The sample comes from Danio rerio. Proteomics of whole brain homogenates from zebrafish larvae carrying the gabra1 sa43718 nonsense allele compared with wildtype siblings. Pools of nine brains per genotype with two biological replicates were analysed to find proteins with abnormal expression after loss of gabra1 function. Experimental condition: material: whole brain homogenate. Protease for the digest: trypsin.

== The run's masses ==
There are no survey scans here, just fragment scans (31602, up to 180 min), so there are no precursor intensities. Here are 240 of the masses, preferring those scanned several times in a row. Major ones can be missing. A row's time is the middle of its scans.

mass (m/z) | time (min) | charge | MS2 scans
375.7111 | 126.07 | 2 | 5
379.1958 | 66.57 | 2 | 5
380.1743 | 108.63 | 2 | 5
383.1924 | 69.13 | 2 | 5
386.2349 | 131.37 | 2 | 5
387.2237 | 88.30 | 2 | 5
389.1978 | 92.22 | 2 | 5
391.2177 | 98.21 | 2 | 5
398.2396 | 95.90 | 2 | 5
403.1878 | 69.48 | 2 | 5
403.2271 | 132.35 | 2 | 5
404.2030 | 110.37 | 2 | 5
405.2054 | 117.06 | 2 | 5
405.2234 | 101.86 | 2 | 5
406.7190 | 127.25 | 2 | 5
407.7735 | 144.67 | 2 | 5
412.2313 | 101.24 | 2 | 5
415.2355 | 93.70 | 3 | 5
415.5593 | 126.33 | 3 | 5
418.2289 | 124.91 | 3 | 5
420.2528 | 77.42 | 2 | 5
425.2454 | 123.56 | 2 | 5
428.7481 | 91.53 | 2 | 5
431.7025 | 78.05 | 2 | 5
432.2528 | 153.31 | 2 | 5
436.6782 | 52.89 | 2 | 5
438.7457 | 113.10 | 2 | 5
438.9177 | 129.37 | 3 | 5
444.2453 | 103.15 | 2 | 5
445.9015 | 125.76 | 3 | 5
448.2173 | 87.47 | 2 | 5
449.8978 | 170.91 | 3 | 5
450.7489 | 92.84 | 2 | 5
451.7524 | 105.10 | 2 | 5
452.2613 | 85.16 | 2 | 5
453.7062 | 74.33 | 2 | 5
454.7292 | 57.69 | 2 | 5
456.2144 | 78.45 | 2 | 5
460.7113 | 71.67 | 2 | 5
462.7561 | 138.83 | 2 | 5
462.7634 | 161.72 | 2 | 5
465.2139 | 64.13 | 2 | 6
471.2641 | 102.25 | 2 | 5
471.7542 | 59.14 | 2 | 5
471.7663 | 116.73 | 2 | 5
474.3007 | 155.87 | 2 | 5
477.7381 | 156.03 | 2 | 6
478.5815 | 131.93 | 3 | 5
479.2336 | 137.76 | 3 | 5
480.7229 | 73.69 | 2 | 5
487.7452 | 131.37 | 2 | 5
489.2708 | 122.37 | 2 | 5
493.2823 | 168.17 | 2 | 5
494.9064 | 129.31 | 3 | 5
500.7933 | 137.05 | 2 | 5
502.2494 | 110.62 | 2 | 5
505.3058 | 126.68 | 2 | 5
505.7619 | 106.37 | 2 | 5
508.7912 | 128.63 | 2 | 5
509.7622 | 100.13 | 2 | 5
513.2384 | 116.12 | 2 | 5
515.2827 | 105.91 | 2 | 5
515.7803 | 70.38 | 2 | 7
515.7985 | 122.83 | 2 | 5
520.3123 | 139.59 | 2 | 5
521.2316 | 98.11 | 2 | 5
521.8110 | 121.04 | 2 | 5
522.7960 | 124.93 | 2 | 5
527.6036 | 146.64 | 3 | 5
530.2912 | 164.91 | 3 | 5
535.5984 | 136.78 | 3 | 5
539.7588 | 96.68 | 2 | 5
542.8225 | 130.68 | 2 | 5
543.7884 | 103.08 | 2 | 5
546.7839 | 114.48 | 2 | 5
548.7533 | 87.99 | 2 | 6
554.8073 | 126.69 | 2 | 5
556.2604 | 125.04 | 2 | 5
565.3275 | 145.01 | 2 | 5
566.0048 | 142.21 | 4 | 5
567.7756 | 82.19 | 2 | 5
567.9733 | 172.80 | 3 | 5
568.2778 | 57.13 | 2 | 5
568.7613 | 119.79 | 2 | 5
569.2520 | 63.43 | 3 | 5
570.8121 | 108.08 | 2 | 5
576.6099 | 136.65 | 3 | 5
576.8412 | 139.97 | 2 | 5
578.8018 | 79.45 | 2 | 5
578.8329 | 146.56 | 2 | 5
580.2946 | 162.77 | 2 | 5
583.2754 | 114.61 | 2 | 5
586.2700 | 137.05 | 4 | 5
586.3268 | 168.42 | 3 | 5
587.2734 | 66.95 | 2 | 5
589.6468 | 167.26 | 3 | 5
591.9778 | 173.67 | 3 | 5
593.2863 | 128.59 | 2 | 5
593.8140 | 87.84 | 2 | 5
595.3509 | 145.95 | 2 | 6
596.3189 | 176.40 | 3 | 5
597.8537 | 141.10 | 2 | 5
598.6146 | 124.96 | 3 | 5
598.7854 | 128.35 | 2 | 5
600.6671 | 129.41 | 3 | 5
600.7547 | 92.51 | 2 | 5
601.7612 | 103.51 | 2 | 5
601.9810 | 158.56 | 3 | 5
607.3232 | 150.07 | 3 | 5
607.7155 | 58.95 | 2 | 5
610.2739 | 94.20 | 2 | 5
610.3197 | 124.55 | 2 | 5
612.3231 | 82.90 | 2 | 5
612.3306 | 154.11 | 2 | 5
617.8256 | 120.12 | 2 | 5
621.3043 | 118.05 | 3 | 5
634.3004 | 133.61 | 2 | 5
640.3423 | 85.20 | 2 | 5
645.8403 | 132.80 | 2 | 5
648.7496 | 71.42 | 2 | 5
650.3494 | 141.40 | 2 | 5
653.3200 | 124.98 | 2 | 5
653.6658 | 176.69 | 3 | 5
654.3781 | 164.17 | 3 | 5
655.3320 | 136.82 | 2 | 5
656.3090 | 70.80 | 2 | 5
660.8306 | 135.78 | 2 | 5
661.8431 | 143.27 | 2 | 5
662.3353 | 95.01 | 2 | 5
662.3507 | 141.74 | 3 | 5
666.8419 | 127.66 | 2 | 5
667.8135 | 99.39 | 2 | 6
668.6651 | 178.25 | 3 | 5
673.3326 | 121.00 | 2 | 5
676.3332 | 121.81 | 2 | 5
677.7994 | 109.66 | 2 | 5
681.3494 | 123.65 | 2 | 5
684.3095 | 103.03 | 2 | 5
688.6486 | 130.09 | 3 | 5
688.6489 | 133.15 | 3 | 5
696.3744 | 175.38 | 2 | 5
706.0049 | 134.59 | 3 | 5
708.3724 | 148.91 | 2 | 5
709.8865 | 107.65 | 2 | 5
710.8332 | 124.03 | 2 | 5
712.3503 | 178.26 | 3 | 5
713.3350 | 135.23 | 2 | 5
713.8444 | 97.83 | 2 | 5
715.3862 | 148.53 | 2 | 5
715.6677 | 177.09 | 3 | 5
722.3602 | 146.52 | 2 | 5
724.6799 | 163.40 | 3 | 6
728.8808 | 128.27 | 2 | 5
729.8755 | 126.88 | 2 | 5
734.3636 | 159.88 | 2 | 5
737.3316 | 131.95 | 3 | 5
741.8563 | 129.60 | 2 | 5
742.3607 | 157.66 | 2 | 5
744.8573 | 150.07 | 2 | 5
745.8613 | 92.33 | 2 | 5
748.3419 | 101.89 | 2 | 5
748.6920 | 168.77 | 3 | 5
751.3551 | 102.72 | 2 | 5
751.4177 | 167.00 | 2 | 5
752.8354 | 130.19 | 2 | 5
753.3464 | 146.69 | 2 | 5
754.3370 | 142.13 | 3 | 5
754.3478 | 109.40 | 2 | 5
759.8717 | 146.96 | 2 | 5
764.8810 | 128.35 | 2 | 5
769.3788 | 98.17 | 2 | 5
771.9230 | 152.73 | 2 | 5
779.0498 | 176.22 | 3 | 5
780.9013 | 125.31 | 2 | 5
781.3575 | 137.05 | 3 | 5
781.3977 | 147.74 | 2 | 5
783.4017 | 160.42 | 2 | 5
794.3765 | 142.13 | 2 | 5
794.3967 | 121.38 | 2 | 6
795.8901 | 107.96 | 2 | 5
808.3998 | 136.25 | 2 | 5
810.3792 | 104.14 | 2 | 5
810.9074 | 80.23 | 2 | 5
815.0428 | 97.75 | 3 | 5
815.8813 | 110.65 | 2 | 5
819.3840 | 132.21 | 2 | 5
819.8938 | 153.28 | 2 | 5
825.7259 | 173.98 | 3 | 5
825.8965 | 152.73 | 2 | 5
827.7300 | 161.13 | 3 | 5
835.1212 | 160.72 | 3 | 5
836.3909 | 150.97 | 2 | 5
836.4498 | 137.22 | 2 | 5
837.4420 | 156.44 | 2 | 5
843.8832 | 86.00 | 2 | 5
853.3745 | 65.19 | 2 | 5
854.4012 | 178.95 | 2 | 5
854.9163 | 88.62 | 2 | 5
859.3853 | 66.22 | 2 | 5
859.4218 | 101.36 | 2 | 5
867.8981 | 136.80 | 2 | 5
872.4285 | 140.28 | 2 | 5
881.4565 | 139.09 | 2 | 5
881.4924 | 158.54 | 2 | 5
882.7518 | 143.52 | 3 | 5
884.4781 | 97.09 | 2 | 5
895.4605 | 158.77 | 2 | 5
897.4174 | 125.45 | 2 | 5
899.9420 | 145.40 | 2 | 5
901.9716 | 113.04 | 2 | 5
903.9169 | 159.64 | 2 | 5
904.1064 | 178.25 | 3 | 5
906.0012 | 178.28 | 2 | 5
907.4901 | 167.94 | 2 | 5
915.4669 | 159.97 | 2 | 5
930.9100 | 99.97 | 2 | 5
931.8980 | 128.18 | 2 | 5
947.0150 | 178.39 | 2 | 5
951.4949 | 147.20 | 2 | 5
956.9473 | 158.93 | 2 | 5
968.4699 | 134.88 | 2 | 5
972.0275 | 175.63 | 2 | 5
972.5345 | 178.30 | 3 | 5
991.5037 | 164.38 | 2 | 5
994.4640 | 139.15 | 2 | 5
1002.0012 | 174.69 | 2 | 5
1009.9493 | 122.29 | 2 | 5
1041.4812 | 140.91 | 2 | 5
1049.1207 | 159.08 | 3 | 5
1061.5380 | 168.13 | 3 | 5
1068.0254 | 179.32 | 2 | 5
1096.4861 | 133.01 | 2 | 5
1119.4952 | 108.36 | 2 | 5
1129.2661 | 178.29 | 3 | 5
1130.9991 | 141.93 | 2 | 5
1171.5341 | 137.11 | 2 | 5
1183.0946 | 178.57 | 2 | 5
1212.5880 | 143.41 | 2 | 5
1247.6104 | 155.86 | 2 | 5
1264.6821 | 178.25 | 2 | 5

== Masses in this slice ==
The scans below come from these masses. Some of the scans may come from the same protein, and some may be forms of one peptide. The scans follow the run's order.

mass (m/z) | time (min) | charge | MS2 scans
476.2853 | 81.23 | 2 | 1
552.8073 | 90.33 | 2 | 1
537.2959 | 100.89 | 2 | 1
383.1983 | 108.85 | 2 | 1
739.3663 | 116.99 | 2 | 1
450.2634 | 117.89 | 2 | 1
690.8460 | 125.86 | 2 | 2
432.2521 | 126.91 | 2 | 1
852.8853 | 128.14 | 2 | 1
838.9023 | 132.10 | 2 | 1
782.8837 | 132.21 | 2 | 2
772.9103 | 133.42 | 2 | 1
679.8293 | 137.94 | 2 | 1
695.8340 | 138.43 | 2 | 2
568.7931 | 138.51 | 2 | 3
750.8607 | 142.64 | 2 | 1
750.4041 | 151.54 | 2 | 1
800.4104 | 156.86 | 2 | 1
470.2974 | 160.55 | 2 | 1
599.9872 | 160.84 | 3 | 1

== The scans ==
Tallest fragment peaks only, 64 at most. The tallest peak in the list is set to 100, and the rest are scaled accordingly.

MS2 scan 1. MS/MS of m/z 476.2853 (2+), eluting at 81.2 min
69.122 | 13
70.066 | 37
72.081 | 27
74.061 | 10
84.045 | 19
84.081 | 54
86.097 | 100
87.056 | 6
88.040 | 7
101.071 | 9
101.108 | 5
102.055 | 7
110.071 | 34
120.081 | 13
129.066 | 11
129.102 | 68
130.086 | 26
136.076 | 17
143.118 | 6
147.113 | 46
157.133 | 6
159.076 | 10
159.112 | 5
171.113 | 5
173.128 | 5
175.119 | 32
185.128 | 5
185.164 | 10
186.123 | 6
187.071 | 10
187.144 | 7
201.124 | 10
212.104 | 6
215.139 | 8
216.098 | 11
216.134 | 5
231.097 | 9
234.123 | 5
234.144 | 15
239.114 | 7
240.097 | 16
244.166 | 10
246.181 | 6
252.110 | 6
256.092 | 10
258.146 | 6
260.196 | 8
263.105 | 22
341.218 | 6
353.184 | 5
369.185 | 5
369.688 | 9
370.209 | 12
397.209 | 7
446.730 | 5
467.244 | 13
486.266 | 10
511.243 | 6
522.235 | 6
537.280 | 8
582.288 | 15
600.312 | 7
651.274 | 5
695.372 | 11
Assigned peaks:
- y1, 147.113
- y2, 260.196
- y6++, 370.209
- y1-H2O, 129.102
- y1-NH3, 130.086
- a2, 185.164
- imm(V), 72.081
- imm(E-H2O), 84.045
- imm(K-NH3), 84.081
- imm(L/I), 86.097
- imm(N), 87.056
- imm(K), 101.108
- imm(E), 102.055
- imm(H), 110.071
Peptide call: LVHNEVLK
ID confidence: 90%
Next best: none

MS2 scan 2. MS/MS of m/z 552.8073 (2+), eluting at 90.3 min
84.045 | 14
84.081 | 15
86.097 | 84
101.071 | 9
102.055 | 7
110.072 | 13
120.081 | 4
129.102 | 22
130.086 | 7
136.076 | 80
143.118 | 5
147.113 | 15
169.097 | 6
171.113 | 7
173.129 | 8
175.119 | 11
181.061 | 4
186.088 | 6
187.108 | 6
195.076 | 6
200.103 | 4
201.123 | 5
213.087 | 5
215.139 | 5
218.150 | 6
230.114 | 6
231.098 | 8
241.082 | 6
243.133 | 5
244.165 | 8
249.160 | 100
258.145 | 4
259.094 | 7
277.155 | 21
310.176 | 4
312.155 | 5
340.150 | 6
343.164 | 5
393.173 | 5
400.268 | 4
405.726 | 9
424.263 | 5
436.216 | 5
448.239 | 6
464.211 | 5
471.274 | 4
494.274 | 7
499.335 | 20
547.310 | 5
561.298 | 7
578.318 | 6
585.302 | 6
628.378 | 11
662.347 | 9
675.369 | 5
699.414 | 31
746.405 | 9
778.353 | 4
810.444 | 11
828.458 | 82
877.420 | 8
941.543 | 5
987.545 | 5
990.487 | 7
Assigned peaks:
- y1, 147.113
- y2, 244.165
- y3, 400.268
- y4, 499.335
- y5, 628.378
- y6, 699.414
- y7, 828.458
- y8, 941.543
- y8++, 471.274
- b2, 277.155
- y1-H2O, 129.102
- y1-NH3, 130.086
- y7-H2O, 810.444
- y7-H2O++, 405.726
- a2, 249.160
- internal-IE-CO, 215.139
- internal-IE, 243.133
- imm(E-H2O), 84.045
- imm(K-NH3), 84.081
- imm(L/I), 86.097
- imm(E), 102.055
- imm(Y), 136.076
Peptide call: YIEAEVRPK
ID confidence: 99%
Next best: none
Probably co-isolated: EEVAQVTEAK/2 at m/z 552.28, with y2 218.150, b2 259.094, y4 448.239, y5 547.310, y6 675.369, y7 746.405

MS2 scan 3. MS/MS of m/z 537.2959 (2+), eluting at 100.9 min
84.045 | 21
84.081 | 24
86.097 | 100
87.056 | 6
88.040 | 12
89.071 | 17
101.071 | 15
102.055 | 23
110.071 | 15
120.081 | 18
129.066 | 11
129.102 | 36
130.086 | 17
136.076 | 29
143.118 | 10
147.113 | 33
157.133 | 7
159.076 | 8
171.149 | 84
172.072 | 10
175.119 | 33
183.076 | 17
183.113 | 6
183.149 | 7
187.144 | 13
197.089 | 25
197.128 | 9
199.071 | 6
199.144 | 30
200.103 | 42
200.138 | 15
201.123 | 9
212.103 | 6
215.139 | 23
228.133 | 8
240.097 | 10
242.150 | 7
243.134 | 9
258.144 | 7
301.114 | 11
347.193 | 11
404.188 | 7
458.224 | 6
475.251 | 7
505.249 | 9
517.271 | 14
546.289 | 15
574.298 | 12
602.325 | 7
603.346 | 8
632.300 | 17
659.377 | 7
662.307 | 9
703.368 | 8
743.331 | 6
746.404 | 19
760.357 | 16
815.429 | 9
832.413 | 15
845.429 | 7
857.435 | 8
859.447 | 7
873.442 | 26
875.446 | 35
Assigned peaks:
- y1, 147.113
- y3, 347.193
- y4, 475.251
- y5, 546.289
- y6, 659.377
- y7, 746.404
- y8, 875.446
- b2, 199.144
- y1-H2O, 129.102
- y1-NH3, 130.086
- y2-H2O, 258.144
- y4-NH3, 458.224
- y8-H2O, 857.435
- a2, 171.149
- imm(E-H2O), 84.045
- imm(K-NH3), 84.081
- imm(L/I), 86.097
- imm(Q), 101.071
- imm(E), 102.055
Peptide call: VVESLAQAEK
ID confidence: 99%
Next best: none
Probably co-isolated: AQLQDLNDR/2 at m/z 536.77, with y1 175.119, b2 200.103, y3 404.188, y4 517.271, y5 632.300, y6 760.357, y7 873.442

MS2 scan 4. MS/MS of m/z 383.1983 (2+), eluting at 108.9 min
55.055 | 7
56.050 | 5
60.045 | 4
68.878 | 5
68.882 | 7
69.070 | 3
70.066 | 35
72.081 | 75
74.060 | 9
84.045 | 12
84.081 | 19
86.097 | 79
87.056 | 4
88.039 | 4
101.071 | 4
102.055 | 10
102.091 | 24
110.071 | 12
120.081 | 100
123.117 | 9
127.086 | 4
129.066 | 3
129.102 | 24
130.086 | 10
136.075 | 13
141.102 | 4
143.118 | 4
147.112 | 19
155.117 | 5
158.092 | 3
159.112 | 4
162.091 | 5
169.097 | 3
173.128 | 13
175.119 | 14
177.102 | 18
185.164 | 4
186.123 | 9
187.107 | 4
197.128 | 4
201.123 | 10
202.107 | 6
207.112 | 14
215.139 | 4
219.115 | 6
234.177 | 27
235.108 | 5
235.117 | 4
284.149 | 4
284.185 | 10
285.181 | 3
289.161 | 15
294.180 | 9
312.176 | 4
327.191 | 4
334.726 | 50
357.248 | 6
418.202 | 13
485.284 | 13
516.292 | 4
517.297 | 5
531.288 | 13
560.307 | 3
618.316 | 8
Assigned peaks:
- y1, 175.119
- y3, 289.161
- y4, 418.202
- y5, 531.288
- y6, 618.316
- b2, 235.108
- y1-NH3, 158.092
- a2, 207.112
- imm(S), 60.045
- imm(E-H2O), 84.045
- imm(L/I), 86.097
- imm(E), 102.055
- imm(F), 120.081
Peptide call: FSLEGGR
ID confidence: 98%
Next best: none

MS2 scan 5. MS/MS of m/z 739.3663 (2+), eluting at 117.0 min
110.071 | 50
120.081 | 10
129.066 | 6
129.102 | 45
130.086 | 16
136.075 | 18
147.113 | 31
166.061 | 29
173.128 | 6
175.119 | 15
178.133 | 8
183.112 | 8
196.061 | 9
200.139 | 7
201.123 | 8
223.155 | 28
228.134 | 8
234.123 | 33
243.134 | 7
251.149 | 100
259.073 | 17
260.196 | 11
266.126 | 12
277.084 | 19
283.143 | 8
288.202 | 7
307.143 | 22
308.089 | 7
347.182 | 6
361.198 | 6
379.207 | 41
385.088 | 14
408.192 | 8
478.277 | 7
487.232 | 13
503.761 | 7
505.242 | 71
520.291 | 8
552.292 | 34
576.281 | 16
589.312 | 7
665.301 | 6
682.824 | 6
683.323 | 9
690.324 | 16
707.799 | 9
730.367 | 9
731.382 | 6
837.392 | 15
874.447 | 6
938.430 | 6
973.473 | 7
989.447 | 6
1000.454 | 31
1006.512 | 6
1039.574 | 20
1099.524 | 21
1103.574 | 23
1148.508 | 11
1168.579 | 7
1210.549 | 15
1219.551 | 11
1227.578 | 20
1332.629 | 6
Assigned peaks:
- y1, 147.113
- y2, 307.143
- y3, 408.192
- y4, 505.242
- y5, 576.281
- y6, 690.324
- y7, 837.392
- y8, 1000.454
- y9, 1099.524
- y10, 1227.578
- y11++, 682.824
- b2, 251.149
- b3, 379.207
- b4, 478.277
- y1-H2O, 129.102
- y1-NH3, 130.086
- y4-H2O, 487.232
- y10-NH3, 1210.549
- b3-H2O, 361.198
- a2, 223.155
- p-H2O++, 730.367
- internal-QV-CO, 200.139
- internal-QV, 228.134
- internal-HQ, 266.126
- imm(H), 110.071
- imm(F), 120.081
- imm(Y), 136.075
- y11++ 13C, 683.323
Peptide call: LHQVYFNAPTC[Carbamidomethyl]K
ID confidence: 99%
Next best: none

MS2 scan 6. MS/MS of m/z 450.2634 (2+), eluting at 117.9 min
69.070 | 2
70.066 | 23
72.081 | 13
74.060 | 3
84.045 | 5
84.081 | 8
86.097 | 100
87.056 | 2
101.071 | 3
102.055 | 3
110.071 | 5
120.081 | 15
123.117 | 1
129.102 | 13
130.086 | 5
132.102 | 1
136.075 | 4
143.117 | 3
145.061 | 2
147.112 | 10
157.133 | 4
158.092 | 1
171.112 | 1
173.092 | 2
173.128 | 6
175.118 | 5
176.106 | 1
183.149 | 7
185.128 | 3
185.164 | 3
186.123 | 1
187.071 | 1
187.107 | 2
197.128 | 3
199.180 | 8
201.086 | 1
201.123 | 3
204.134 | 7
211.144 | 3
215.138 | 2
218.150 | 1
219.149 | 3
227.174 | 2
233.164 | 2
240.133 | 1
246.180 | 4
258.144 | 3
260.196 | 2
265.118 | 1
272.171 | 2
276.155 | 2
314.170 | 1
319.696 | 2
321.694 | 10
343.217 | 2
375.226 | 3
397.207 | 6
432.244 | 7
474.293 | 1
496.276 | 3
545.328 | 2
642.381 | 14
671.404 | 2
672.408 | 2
Assigned peaks:
- y1, 147.112
- y2, 246.180
- y3, 375.226
- y4, 432.244
- y5, 545.328
- y6, 642.381
- y6++, 321.694
- b2, 145.061
- b3, 258.144
- y1-H2O, 129.102
- y1-NH3, 130.086
- b3-H2O, 240.133
- internal-GI-CO, 143.117
- internal-GI, 171.112
- internal-IP-CO, 183.149
- internal-GE, 187.071
- internal-IP, 211.144
- internal-PIGE, 397.207
- internal-PIGEV, 496.276
- imm(P), 70.066
- imm(V), 72.081
- imm(E-H2O), 84.045
- imm(K-NH3), 84.081
- imm(L/I), 86.097
- imm(E), 102.055
Peptide call: SGIPIGEVK
ID confidence: 99%
Next best: none

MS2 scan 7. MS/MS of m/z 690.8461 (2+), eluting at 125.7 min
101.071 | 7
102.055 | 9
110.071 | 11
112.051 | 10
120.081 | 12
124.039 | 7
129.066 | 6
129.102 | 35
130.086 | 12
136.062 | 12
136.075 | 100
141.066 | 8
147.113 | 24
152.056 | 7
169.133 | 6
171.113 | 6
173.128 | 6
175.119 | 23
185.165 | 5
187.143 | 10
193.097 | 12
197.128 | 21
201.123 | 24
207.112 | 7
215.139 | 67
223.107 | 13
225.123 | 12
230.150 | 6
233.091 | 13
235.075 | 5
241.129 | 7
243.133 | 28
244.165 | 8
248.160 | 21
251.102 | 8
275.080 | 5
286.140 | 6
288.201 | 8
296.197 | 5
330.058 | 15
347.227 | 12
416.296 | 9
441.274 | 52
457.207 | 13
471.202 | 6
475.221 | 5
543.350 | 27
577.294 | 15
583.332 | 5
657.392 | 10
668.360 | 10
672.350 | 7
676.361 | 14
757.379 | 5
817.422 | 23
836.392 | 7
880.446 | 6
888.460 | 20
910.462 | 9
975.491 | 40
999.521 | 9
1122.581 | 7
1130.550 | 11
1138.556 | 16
Assigned peaks:
- y1, 147.113
- y2, 248.160
- y3, 347.227
- y5, 543.350
- y6, 657.392
- y7, 817.422
- y8, 888.460
- y9, 975.491
- y10, 1138.556
- b2, 243.133
- y1-H2O, 129.102
- y1-NH3, 130.086
- y2-H2O, 230.150
- b2-H2O, 225.123
- b4-H2O, 475.221
- a1, 102.055
- a2, 215.139
- internal-PV-CO, 169.133
- internal-VT-CO, 173.128
- internal-PV, 197.128
- internal-VT, 201.123
- internal-YS-CO, 223.107
- internal-YS-H2O, 233.091
- internal-YS, 251.102
- internal-C[Carbamidomethyl]N, 275.080
- internal-PVV, 296.197
- internal-C[Carbamidomethyl]NPV, 471.202
- imm(Y), 136.075
Peptide call: ELYSAC[Carbamidomethyl]NPVVTK
ID confidence: 99%
Next best: none

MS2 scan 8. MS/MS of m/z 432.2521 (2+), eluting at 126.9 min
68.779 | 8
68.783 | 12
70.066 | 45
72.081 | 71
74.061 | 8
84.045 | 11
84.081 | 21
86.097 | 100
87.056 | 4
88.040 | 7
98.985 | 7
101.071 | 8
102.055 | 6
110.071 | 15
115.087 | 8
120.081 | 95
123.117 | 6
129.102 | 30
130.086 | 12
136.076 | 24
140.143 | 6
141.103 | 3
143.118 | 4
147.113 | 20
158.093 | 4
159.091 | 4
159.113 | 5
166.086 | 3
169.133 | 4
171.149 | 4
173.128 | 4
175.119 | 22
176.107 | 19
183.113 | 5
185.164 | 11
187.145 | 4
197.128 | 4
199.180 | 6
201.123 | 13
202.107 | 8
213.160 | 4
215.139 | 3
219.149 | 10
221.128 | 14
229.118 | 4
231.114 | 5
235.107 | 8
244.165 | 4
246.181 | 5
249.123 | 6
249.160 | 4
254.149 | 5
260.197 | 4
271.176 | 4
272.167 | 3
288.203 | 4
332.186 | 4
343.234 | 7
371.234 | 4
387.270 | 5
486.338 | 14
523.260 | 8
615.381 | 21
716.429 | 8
Assigned peaks:
- y1, 175.119
- y2, 288.203
- y3, 387.270
- y4, 486.338
- y5, 615.381
- y6, 716.429
- b2, 249.123
- y1-NH3, 158.093
- y2-NH3, 271.176
- b2-H2O, 231.114
- a2, 221.128
- internal-VL-CO, 185.164
- internal-EV-CO, 201.123
- internal-VL, 213.160
- internal-EV, 229.118
- imm(V), 72.081
- imm(T), 74.061
- imm(E-H2O), 84.045
- imm(L/I), 86.097
- imm(E), 102.055
- imm(F), 120.081
Peptide call: FTEVVLR
ID confidence: 98%
Next best: none

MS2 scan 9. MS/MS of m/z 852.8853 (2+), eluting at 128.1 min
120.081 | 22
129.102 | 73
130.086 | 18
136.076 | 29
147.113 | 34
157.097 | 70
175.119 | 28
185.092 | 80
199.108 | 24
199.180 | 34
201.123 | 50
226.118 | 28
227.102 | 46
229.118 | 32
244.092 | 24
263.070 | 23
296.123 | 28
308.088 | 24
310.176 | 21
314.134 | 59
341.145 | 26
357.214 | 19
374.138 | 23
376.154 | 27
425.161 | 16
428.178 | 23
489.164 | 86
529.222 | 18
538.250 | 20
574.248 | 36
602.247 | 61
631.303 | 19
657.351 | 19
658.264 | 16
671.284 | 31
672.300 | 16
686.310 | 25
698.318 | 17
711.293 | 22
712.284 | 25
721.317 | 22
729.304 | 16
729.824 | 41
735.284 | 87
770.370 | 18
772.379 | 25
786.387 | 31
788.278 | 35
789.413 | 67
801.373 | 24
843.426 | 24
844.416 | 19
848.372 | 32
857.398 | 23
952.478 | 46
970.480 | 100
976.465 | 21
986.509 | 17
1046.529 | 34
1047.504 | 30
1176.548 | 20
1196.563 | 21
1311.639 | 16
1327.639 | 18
Assigned peaks:
- y6, 735.284
- y7, 848.372
- y8, 976.465
- y9, 1047.504
- y10, 1176.548
- b2, 185.092
- b3, 314.134
- b4, 428.178
- b5, 529.222
- b6, 658.264
- b7, 729.304
- b8, 857.398
- b9, 970.480
- b11, 1196.563
- b12++, 672.300
- b13++, 729.824
- y2-H2O, 229.118
- y6-CH4SO, 671.284
- y12-CH4SO, 1327.639
- b3-H2O, 296.123
- b7-H2O, 711.293
- b7-NH3, 712.284
- b9-H2O, 952.478
- b13-NH3++, 721.317
- a2, 157.097
- internal-PE-CO, 199.108
- internal-PE, 227.102
- internal-EN, 244.092
- internal-M[Oxidation]D, 263.070
- internal-PEN, 341.145
- internal-PEM[Oxidation], 374.138
- internal-M[Oxidation]DI, 376.154
- internal-PEM[Oxidation]D, 489.164
- internal-PEM[Oxidation]DI, 602.247
Peptide call: SPENTEAKLPEM[Oxidation]DID
ID confidence: 99%
Next best: none

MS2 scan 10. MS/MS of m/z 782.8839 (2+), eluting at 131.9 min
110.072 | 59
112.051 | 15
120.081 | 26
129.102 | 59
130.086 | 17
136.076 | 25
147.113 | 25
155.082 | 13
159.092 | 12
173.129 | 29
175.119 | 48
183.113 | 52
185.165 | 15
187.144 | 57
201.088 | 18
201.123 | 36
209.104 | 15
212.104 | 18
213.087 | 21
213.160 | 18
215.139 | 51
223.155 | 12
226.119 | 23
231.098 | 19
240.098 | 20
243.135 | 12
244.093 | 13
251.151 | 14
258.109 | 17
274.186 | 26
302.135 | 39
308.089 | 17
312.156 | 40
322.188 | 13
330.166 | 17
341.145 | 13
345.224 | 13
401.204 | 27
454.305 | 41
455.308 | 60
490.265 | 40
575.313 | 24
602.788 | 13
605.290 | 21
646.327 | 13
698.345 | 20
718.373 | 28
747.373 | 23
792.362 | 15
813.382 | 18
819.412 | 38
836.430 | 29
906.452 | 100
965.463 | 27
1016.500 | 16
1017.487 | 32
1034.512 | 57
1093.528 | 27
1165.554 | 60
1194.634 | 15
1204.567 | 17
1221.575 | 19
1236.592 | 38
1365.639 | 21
Assigned peaks:
- y1, 175.119
- y3, 345.224
- y5, 575.313
- y7, 836.430
- y8, 965.463
- y9, 1093.528
- y10, 1221.575
- b2, 215.139
- y10-NH3, 1204.567
- y10-NH3++, 602.788
- a2, 187.144
- imm(F), 120.081
Peptide call: TLEQQENFTEVAR
ID confidence: 99%
Next best: none
Probably co-isolated: VTEAMQSTLDSEVR/2 at m/z 783.38, with b2 201.123, y2 274.186, b3 330.166, b4 401.204, y4 490.265, y5 605.290, y6 718.373, y8 906.452, y9 1034.512, y10 1165.554, y11 1236.592, y12 1365.639

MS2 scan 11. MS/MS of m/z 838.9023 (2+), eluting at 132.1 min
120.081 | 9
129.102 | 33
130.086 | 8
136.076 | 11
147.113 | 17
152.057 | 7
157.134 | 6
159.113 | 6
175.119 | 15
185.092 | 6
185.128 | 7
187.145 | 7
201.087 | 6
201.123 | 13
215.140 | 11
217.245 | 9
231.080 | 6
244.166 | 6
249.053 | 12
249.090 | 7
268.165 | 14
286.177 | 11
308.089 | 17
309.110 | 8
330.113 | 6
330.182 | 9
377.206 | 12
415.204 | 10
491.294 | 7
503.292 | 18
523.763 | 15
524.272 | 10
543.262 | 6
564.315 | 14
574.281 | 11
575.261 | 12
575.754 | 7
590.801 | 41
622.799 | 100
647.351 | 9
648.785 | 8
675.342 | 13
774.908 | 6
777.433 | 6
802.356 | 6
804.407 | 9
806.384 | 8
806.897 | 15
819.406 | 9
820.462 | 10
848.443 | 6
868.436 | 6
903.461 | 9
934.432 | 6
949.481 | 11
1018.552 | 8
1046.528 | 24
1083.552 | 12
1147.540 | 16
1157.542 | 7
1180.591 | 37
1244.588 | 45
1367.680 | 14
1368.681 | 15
Assigned peaks:
- y1, 175.119
- y5, 503.292
- y7, 675.342
- y9, 903.461
- y11, 1147.540
- y11++, 574.281
- y12, 1244.588
- y12++, 622.799
- b2, 185.128
- b3, 286.177
- y12-CH4SO, 1180.591
- y12-CH4SO++, 590.801
- b3-H2O, 268.165
- b4-H2O, 415.204
- a2, 157.134
Peptide call: LATM[Oxidation]PPM[Oxidation]VEGDGLASR
ID confidence: 99%
Next best: none

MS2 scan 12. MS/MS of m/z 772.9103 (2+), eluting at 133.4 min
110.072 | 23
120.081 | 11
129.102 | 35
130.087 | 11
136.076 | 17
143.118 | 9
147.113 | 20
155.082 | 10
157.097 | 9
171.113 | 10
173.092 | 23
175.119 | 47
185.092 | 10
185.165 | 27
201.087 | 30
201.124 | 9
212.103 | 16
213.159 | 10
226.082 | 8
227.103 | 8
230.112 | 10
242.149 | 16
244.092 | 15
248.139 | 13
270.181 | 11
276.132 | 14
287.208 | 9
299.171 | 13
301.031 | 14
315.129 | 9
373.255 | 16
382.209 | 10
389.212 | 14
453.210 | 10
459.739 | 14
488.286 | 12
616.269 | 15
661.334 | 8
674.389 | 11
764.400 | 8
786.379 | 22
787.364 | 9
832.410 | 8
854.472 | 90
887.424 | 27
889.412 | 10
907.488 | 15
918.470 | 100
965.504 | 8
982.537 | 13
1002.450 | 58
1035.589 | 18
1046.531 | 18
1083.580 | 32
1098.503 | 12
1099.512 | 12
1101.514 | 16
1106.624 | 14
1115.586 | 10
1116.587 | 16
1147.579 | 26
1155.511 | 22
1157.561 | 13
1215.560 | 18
Assigned peaks:
- y1, 175.119
- y3, 373.255
- y4, 488.286
- y6, 674.389
- y8, 918.470
- y8++, 459.739
- y9, 1046.531
- y10, 1147.579
- b2, 157.097
- b3, 270.181
- y8-CH4SO, 854.472
- y9-CH4SO, 982.537
- y10-CH4SO, 1083.580
- a2, 129.102
- p-NH3++, 764.400
- internal-GLQ, 299.171
Peptide call: VGLQTQPM[Oxidation]SVDVVR
ID confidence: 99%
Next best: none
Probably co-isolated: AEENVDTGLYYDR/2 at m/z 772.85, with b2 201.087, y3 453.210, y4 616.269, y6 786.379, y7 887.424, y8 1002.450, y9 1101.514, y10 1215.560

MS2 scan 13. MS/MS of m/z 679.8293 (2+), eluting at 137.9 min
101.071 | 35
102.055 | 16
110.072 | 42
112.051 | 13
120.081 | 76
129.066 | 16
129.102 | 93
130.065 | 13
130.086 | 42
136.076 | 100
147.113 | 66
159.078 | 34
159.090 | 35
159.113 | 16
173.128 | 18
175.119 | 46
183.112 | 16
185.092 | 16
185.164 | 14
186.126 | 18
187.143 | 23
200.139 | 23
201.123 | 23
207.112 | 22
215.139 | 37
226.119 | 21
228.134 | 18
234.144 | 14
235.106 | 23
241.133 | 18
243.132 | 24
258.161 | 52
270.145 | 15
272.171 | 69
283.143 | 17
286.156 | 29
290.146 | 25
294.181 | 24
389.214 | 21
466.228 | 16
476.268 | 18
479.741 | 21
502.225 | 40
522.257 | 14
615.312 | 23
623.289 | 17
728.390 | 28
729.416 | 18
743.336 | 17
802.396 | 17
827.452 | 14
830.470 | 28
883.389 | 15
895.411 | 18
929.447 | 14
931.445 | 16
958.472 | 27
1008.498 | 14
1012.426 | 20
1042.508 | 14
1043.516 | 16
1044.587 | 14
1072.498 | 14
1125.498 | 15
Assigned peaks:
- y1, 175.119
- y2, 290.146
- y4, 502.225
- y5, 615.312
- y6, 728.390
- y7, 827.452
- b2, 159.078
- imm(E), 102.055
Peptide call: TGDEEVLIPDDR
ID confidence: 90%
Next best: none

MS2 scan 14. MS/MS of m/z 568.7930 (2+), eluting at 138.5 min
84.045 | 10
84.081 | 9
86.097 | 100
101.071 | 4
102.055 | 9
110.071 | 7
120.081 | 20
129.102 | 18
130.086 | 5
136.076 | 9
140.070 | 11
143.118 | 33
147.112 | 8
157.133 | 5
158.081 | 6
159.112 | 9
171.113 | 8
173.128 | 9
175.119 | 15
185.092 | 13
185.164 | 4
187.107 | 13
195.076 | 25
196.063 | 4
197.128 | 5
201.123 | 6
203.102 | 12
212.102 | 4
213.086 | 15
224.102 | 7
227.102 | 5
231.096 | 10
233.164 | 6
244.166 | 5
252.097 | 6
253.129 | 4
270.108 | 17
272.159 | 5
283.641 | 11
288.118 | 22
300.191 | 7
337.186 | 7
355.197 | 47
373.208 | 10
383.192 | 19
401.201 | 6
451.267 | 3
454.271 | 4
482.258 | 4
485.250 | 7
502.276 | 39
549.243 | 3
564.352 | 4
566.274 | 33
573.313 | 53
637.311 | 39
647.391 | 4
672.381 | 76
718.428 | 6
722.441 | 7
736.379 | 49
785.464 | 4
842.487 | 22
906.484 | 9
Assigned peaks:
- y1, 175.119
- y4, 566.274
- y5, 637.311
- y6, 736.379
- y8, 906.484
- b2, 231.096
- b3, 288.118
- b4, 401.201
- y4-CH4SO, 502.276
- y4-NH3, 549.243
- y5-CH4SO, 573.313
- y6-CH4SO, 672.381
- y7-CH4SO, 785.464
- y8-CH4SO, 842.487
- b2-H2O, 213.086
- b3-H2O, 270.108
- b4-H2O, 383.192
- b5-H2O, 482.258
- a1, 102.055
- a2, 203.102
- a4, 373.208
- internal-TGI, 272.159
- imm(E-H2O), 84.045
- imm(L/I), 86.097
- imm(F), 120.081
Peptide call: ETGIVAPFM[Oxidation]R
ID confidence: 99%
Next best: none

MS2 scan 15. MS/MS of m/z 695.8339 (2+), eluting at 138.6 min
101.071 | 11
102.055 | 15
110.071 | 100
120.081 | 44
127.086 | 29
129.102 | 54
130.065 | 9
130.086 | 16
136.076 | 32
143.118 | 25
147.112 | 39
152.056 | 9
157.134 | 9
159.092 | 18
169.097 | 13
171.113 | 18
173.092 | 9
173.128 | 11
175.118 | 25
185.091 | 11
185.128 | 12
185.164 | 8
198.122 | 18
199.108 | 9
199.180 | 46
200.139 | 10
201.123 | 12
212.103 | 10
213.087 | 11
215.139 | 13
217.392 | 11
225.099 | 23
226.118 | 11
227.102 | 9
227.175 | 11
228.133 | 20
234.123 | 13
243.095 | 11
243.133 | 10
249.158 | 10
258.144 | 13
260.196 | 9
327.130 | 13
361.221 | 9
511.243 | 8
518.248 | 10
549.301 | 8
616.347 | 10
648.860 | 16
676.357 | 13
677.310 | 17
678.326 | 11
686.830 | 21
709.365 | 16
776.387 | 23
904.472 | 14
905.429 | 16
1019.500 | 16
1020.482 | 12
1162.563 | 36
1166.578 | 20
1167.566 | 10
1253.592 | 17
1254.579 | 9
Assigned peaks:
- y1, 175.118
- y6, 676.357
- y8, 904.472
- y9, 1019.500
- y10, 1166.578
- y11, 1253.592
- b2, 225.099
- p-H2O++, 686.830
- imm(E), 102.055
- imm(H), 110.071
- imm(F), 120.081
Peptide call: HSFDLDTEALSR
ID confidence: 99%
Next best: none

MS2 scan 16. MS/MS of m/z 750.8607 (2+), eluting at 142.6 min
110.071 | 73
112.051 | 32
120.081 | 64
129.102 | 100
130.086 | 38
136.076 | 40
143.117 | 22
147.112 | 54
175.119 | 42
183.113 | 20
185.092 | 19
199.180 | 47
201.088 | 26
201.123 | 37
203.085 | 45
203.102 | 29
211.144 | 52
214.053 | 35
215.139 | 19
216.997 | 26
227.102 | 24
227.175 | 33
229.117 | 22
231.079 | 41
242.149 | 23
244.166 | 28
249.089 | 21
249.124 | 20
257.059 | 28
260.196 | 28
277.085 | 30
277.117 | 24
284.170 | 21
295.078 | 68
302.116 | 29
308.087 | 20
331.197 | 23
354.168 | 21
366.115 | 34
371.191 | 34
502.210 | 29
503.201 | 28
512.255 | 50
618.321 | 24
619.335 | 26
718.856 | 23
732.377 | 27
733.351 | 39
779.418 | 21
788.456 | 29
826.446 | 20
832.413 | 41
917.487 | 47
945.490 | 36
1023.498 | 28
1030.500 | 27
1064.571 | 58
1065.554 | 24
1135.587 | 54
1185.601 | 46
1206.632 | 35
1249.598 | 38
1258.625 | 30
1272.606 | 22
Assigned peaks:
- y1, 147.112
- y2, 260.196
- y7, 788.456
- y8, 917.487
- y9, 1064.571
- y10, 1135.587
- y11, 1206.632
- b2, 295.078
- b3, 366.115
- y1-H2O, 129.102
- y1-NH3, 130.086
- b2-CH4SO, 231.079
- b3-CH4SO, 302.116
- p-CH4SO++, 718.856
- imm(F), 120.081
Peptide call: M[Oxidation]M[Oxidation]AAFESQEALLK
ID confidence: 99%
Next best: none

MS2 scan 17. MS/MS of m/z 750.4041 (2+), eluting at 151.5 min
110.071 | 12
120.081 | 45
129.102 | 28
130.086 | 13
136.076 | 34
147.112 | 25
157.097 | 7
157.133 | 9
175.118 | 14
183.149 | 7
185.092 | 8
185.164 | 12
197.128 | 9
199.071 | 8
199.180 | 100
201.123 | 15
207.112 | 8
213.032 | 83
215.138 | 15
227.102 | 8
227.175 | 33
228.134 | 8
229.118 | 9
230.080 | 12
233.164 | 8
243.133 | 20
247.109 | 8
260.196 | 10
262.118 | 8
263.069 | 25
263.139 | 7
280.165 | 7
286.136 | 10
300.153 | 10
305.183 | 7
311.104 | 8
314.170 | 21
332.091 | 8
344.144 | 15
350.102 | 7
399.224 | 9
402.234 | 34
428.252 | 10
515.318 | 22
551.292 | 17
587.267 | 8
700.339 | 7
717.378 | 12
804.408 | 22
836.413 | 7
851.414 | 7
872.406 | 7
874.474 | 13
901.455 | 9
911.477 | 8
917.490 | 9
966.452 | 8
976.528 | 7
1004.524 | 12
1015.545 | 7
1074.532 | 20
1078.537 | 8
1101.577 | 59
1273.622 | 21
Assigned peaks:
- y1, 147.112
- y3, 305.183
- y4, 402.234
- y5, 515.318
- y7, 717.378
- y8, 804.408
- y9, 917.490
- y10, 1004.524
- y11, 1101.577
- y11++, 551.292
- y13, 1273.622
- b2, 227.175
- b4, 399.224
- y1-H2O, 129.102
- y1-NH3, 130.086
- y2-NH3, 201.123
- a2, 199.180
- internal-PS-CO, 157.097
- internal-PS, 185.092
- internal-DL, 229.118
- internal-PSLSSD, 587.267
Peptide call: LIGDPSLSSDLPSAK
ID confidence: 99%
Next best: none

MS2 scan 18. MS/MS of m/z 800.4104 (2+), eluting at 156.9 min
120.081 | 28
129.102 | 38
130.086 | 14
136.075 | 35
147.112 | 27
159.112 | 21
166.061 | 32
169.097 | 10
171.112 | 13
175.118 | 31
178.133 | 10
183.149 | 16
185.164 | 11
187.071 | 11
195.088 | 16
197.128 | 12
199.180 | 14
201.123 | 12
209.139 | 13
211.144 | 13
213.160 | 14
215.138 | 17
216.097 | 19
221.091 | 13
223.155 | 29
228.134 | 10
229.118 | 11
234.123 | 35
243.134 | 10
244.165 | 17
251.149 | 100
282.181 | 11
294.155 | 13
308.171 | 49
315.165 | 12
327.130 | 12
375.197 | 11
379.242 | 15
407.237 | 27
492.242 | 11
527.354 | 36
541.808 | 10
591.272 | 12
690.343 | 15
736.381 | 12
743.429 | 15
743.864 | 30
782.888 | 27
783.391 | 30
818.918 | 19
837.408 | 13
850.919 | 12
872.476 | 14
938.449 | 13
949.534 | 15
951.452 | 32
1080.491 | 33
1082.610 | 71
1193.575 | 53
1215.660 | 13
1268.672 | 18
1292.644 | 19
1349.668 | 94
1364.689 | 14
Assigned peaks:
- y1, 175.118
- y3, 375.197
- y5, 591.272
- y6, 690.343
- y7, 837.408
- y8, 951.452
- y9, 1080.491
- y10, 1193.575
- y11, 1292.644
- y12, 1349.668
- y13++, 743.864
- b2, 251.149
- b3, 308.171
- b4, 407.237
- a2, 223.155
- a4, 379.242
- internal-VL-CO, 185.164
- internal-HG, 195.088
- internal-VL, 213.160
- internal-LE-CO, 215.138
- internal-LE, 243.134
- internal-HGV, 294.155
- imm(F), 120.081
Peptide call: LHGVLENFVSEAER
ID confidence: 99%
Next best: none

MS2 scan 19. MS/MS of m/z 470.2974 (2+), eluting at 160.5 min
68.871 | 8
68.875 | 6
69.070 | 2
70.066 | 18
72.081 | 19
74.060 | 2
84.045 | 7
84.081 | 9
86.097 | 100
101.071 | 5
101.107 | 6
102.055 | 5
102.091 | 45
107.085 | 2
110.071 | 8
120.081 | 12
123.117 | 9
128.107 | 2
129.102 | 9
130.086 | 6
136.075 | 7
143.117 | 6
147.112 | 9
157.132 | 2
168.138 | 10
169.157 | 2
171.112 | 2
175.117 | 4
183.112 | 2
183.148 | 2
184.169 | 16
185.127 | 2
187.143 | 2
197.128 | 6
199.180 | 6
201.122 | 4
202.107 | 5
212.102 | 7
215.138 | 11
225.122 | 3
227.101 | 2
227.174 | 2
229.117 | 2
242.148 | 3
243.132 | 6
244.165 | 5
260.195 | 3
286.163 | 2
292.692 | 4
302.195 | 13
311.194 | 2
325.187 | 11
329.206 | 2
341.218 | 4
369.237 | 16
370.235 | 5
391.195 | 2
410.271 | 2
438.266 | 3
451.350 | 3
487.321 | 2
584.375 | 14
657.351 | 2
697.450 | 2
Assigned peaks:
- y1, 147.112
- y2, 260.195
- y4, 487.321
- y4++, 244.165
- y5, 584.375
- y5++, 292.692
- y6, 697.450
- b2, 243.132
- y1-H2O, 129.102
- y1-NH3, 130.086
- b2-H2O, 225.122
- a1, 102.055
- a2, 215.138
- internal-IPN, 325.187
- internal-NLL, 341.218
- internal-LIPN, 438.266
- imm(P), 70.066
- imm(E-H2O), 84.045
- imm(K-NH3), 84.081
- imm(L/I), 86.097
- imm(K), 101.107
Peptide call: ELIPNLLK
ID confidence: 98%
Next best: none

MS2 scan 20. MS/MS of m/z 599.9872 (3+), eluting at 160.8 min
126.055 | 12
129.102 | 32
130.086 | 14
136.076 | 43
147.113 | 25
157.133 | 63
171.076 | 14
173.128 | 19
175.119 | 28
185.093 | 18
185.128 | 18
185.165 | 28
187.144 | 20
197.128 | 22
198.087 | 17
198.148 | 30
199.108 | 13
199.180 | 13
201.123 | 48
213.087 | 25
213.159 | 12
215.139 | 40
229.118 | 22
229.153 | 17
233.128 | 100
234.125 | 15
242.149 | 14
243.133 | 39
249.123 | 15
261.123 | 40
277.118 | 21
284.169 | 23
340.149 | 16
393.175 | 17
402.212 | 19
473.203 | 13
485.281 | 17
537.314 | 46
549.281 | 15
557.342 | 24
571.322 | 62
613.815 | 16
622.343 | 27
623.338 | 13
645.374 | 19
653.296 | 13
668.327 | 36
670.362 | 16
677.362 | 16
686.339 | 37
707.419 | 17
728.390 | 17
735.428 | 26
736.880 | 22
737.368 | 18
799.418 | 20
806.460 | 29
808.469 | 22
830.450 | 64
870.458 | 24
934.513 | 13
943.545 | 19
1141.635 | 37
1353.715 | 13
Assigned peaks:
- y1, 147.113
- y2, 284.169
- y5, 645.374
- y7, 830.450
- y10, 1141.635
- y10++, 571.322
- y12, 1353.715
- y12++, 677.362
- b2, 185.128
- y1-H2O, 129.102
- y1-NH3, 130.086
- a2, 157.133
- internal-PYPD, 473.203
- imm(Y), 136.076
Peptide call: ALPYPDPTIGQFTIHK
ID confidence: 99%
Next best: none
Probably co-isolated: QSLEIDLQALHNM[Oxidation]IR/3 at m/z 599.65, with y1 175.119, y4 549.281, b6 686.339, b7 799.418, y7 870.458

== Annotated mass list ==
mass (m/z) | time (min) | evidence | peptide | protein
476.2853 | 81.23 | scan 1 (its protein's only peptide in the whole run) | LVHNEVLK | slc35h1 (rests on one peptide)
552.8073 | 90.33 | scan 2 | YIEAEVRPK | hspa4a
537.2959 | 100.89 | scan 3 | VVESLAQAEK | ank2b
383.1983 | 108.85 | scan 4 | FSLEGGR | ank2b
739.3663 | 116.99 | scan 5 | LHQVYFNAPTC[Carbamidomethyl]K | sypa
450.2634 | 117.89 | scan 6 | SGIPIGEVK | ank2b
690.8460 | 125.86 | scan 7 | ELYSAC[Carbamidomethyl]NPVVTK | hspa4a
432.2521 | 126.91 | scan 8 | FTEVVLR | ank2b
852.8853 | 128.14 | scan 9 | SPENTEAKLPEM[Oxidation]DID | hspa4a
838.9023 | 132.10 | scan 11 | LATM[Oxidation]PPM[Oxidation]VEGDGLASR | ank2b
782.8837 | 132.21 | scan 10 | TLEQQENFTEVAR | a variant or close relative of ank2b
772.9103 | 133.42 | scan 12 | VGLQTQPM[Oxidation]SVDVVR | ank2b
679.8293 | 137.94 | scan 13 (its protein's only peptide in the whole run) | TGDEEVLIPDDR | stard10 (rests on one peptide)
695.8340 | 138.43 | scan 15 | HSFDLDTEALSR | atl3
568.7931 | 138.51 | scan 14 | ETGIVAPFM[Oxidation]R | sypa
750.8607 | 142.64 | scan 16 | M[Oxidation]M[Oxidation]AAFESQEALLK | ank2b
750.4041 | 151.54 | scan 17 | LIGDPSLSSDLPSAK | ank2b
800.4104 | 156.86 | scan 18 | LHGVLENFVSEAER | hspa4a
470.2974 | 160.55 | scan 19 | ELIPNLLK | atl3
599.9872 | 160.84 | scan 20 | ALPYPDPTIGQFTIHK | hspa4a

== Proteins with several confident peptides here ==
- Scans 2, 7, 9, 18 and 20: 5 peptides of Heat shock 70 kDa protein 4a (hspa4a, Q7ZU46). These scans cover residues 451-466, 633-646, 690-698, 775-786 and 819-833 of its 833 residues.
- Scans 3, 4, 6, 8, 10, 11, 12, 16 and 17: 9 peptides of Ankyrin-2b isoform X1 (ank2b, A0A8M9QGU1) or of its close relatives.
- Scans 5 and 14: 2 peptides of Synaptophysin (sypa, B0S5B9). These scans cover residues 71-82 and 220-229 of its 294 residues.
- Scans 15 and 19: 2 peptides of Atlastin-3 isoform X1 (atl3, A0AC58H670). These scans cover residues 18-29 and 273-280 of its 513 residues.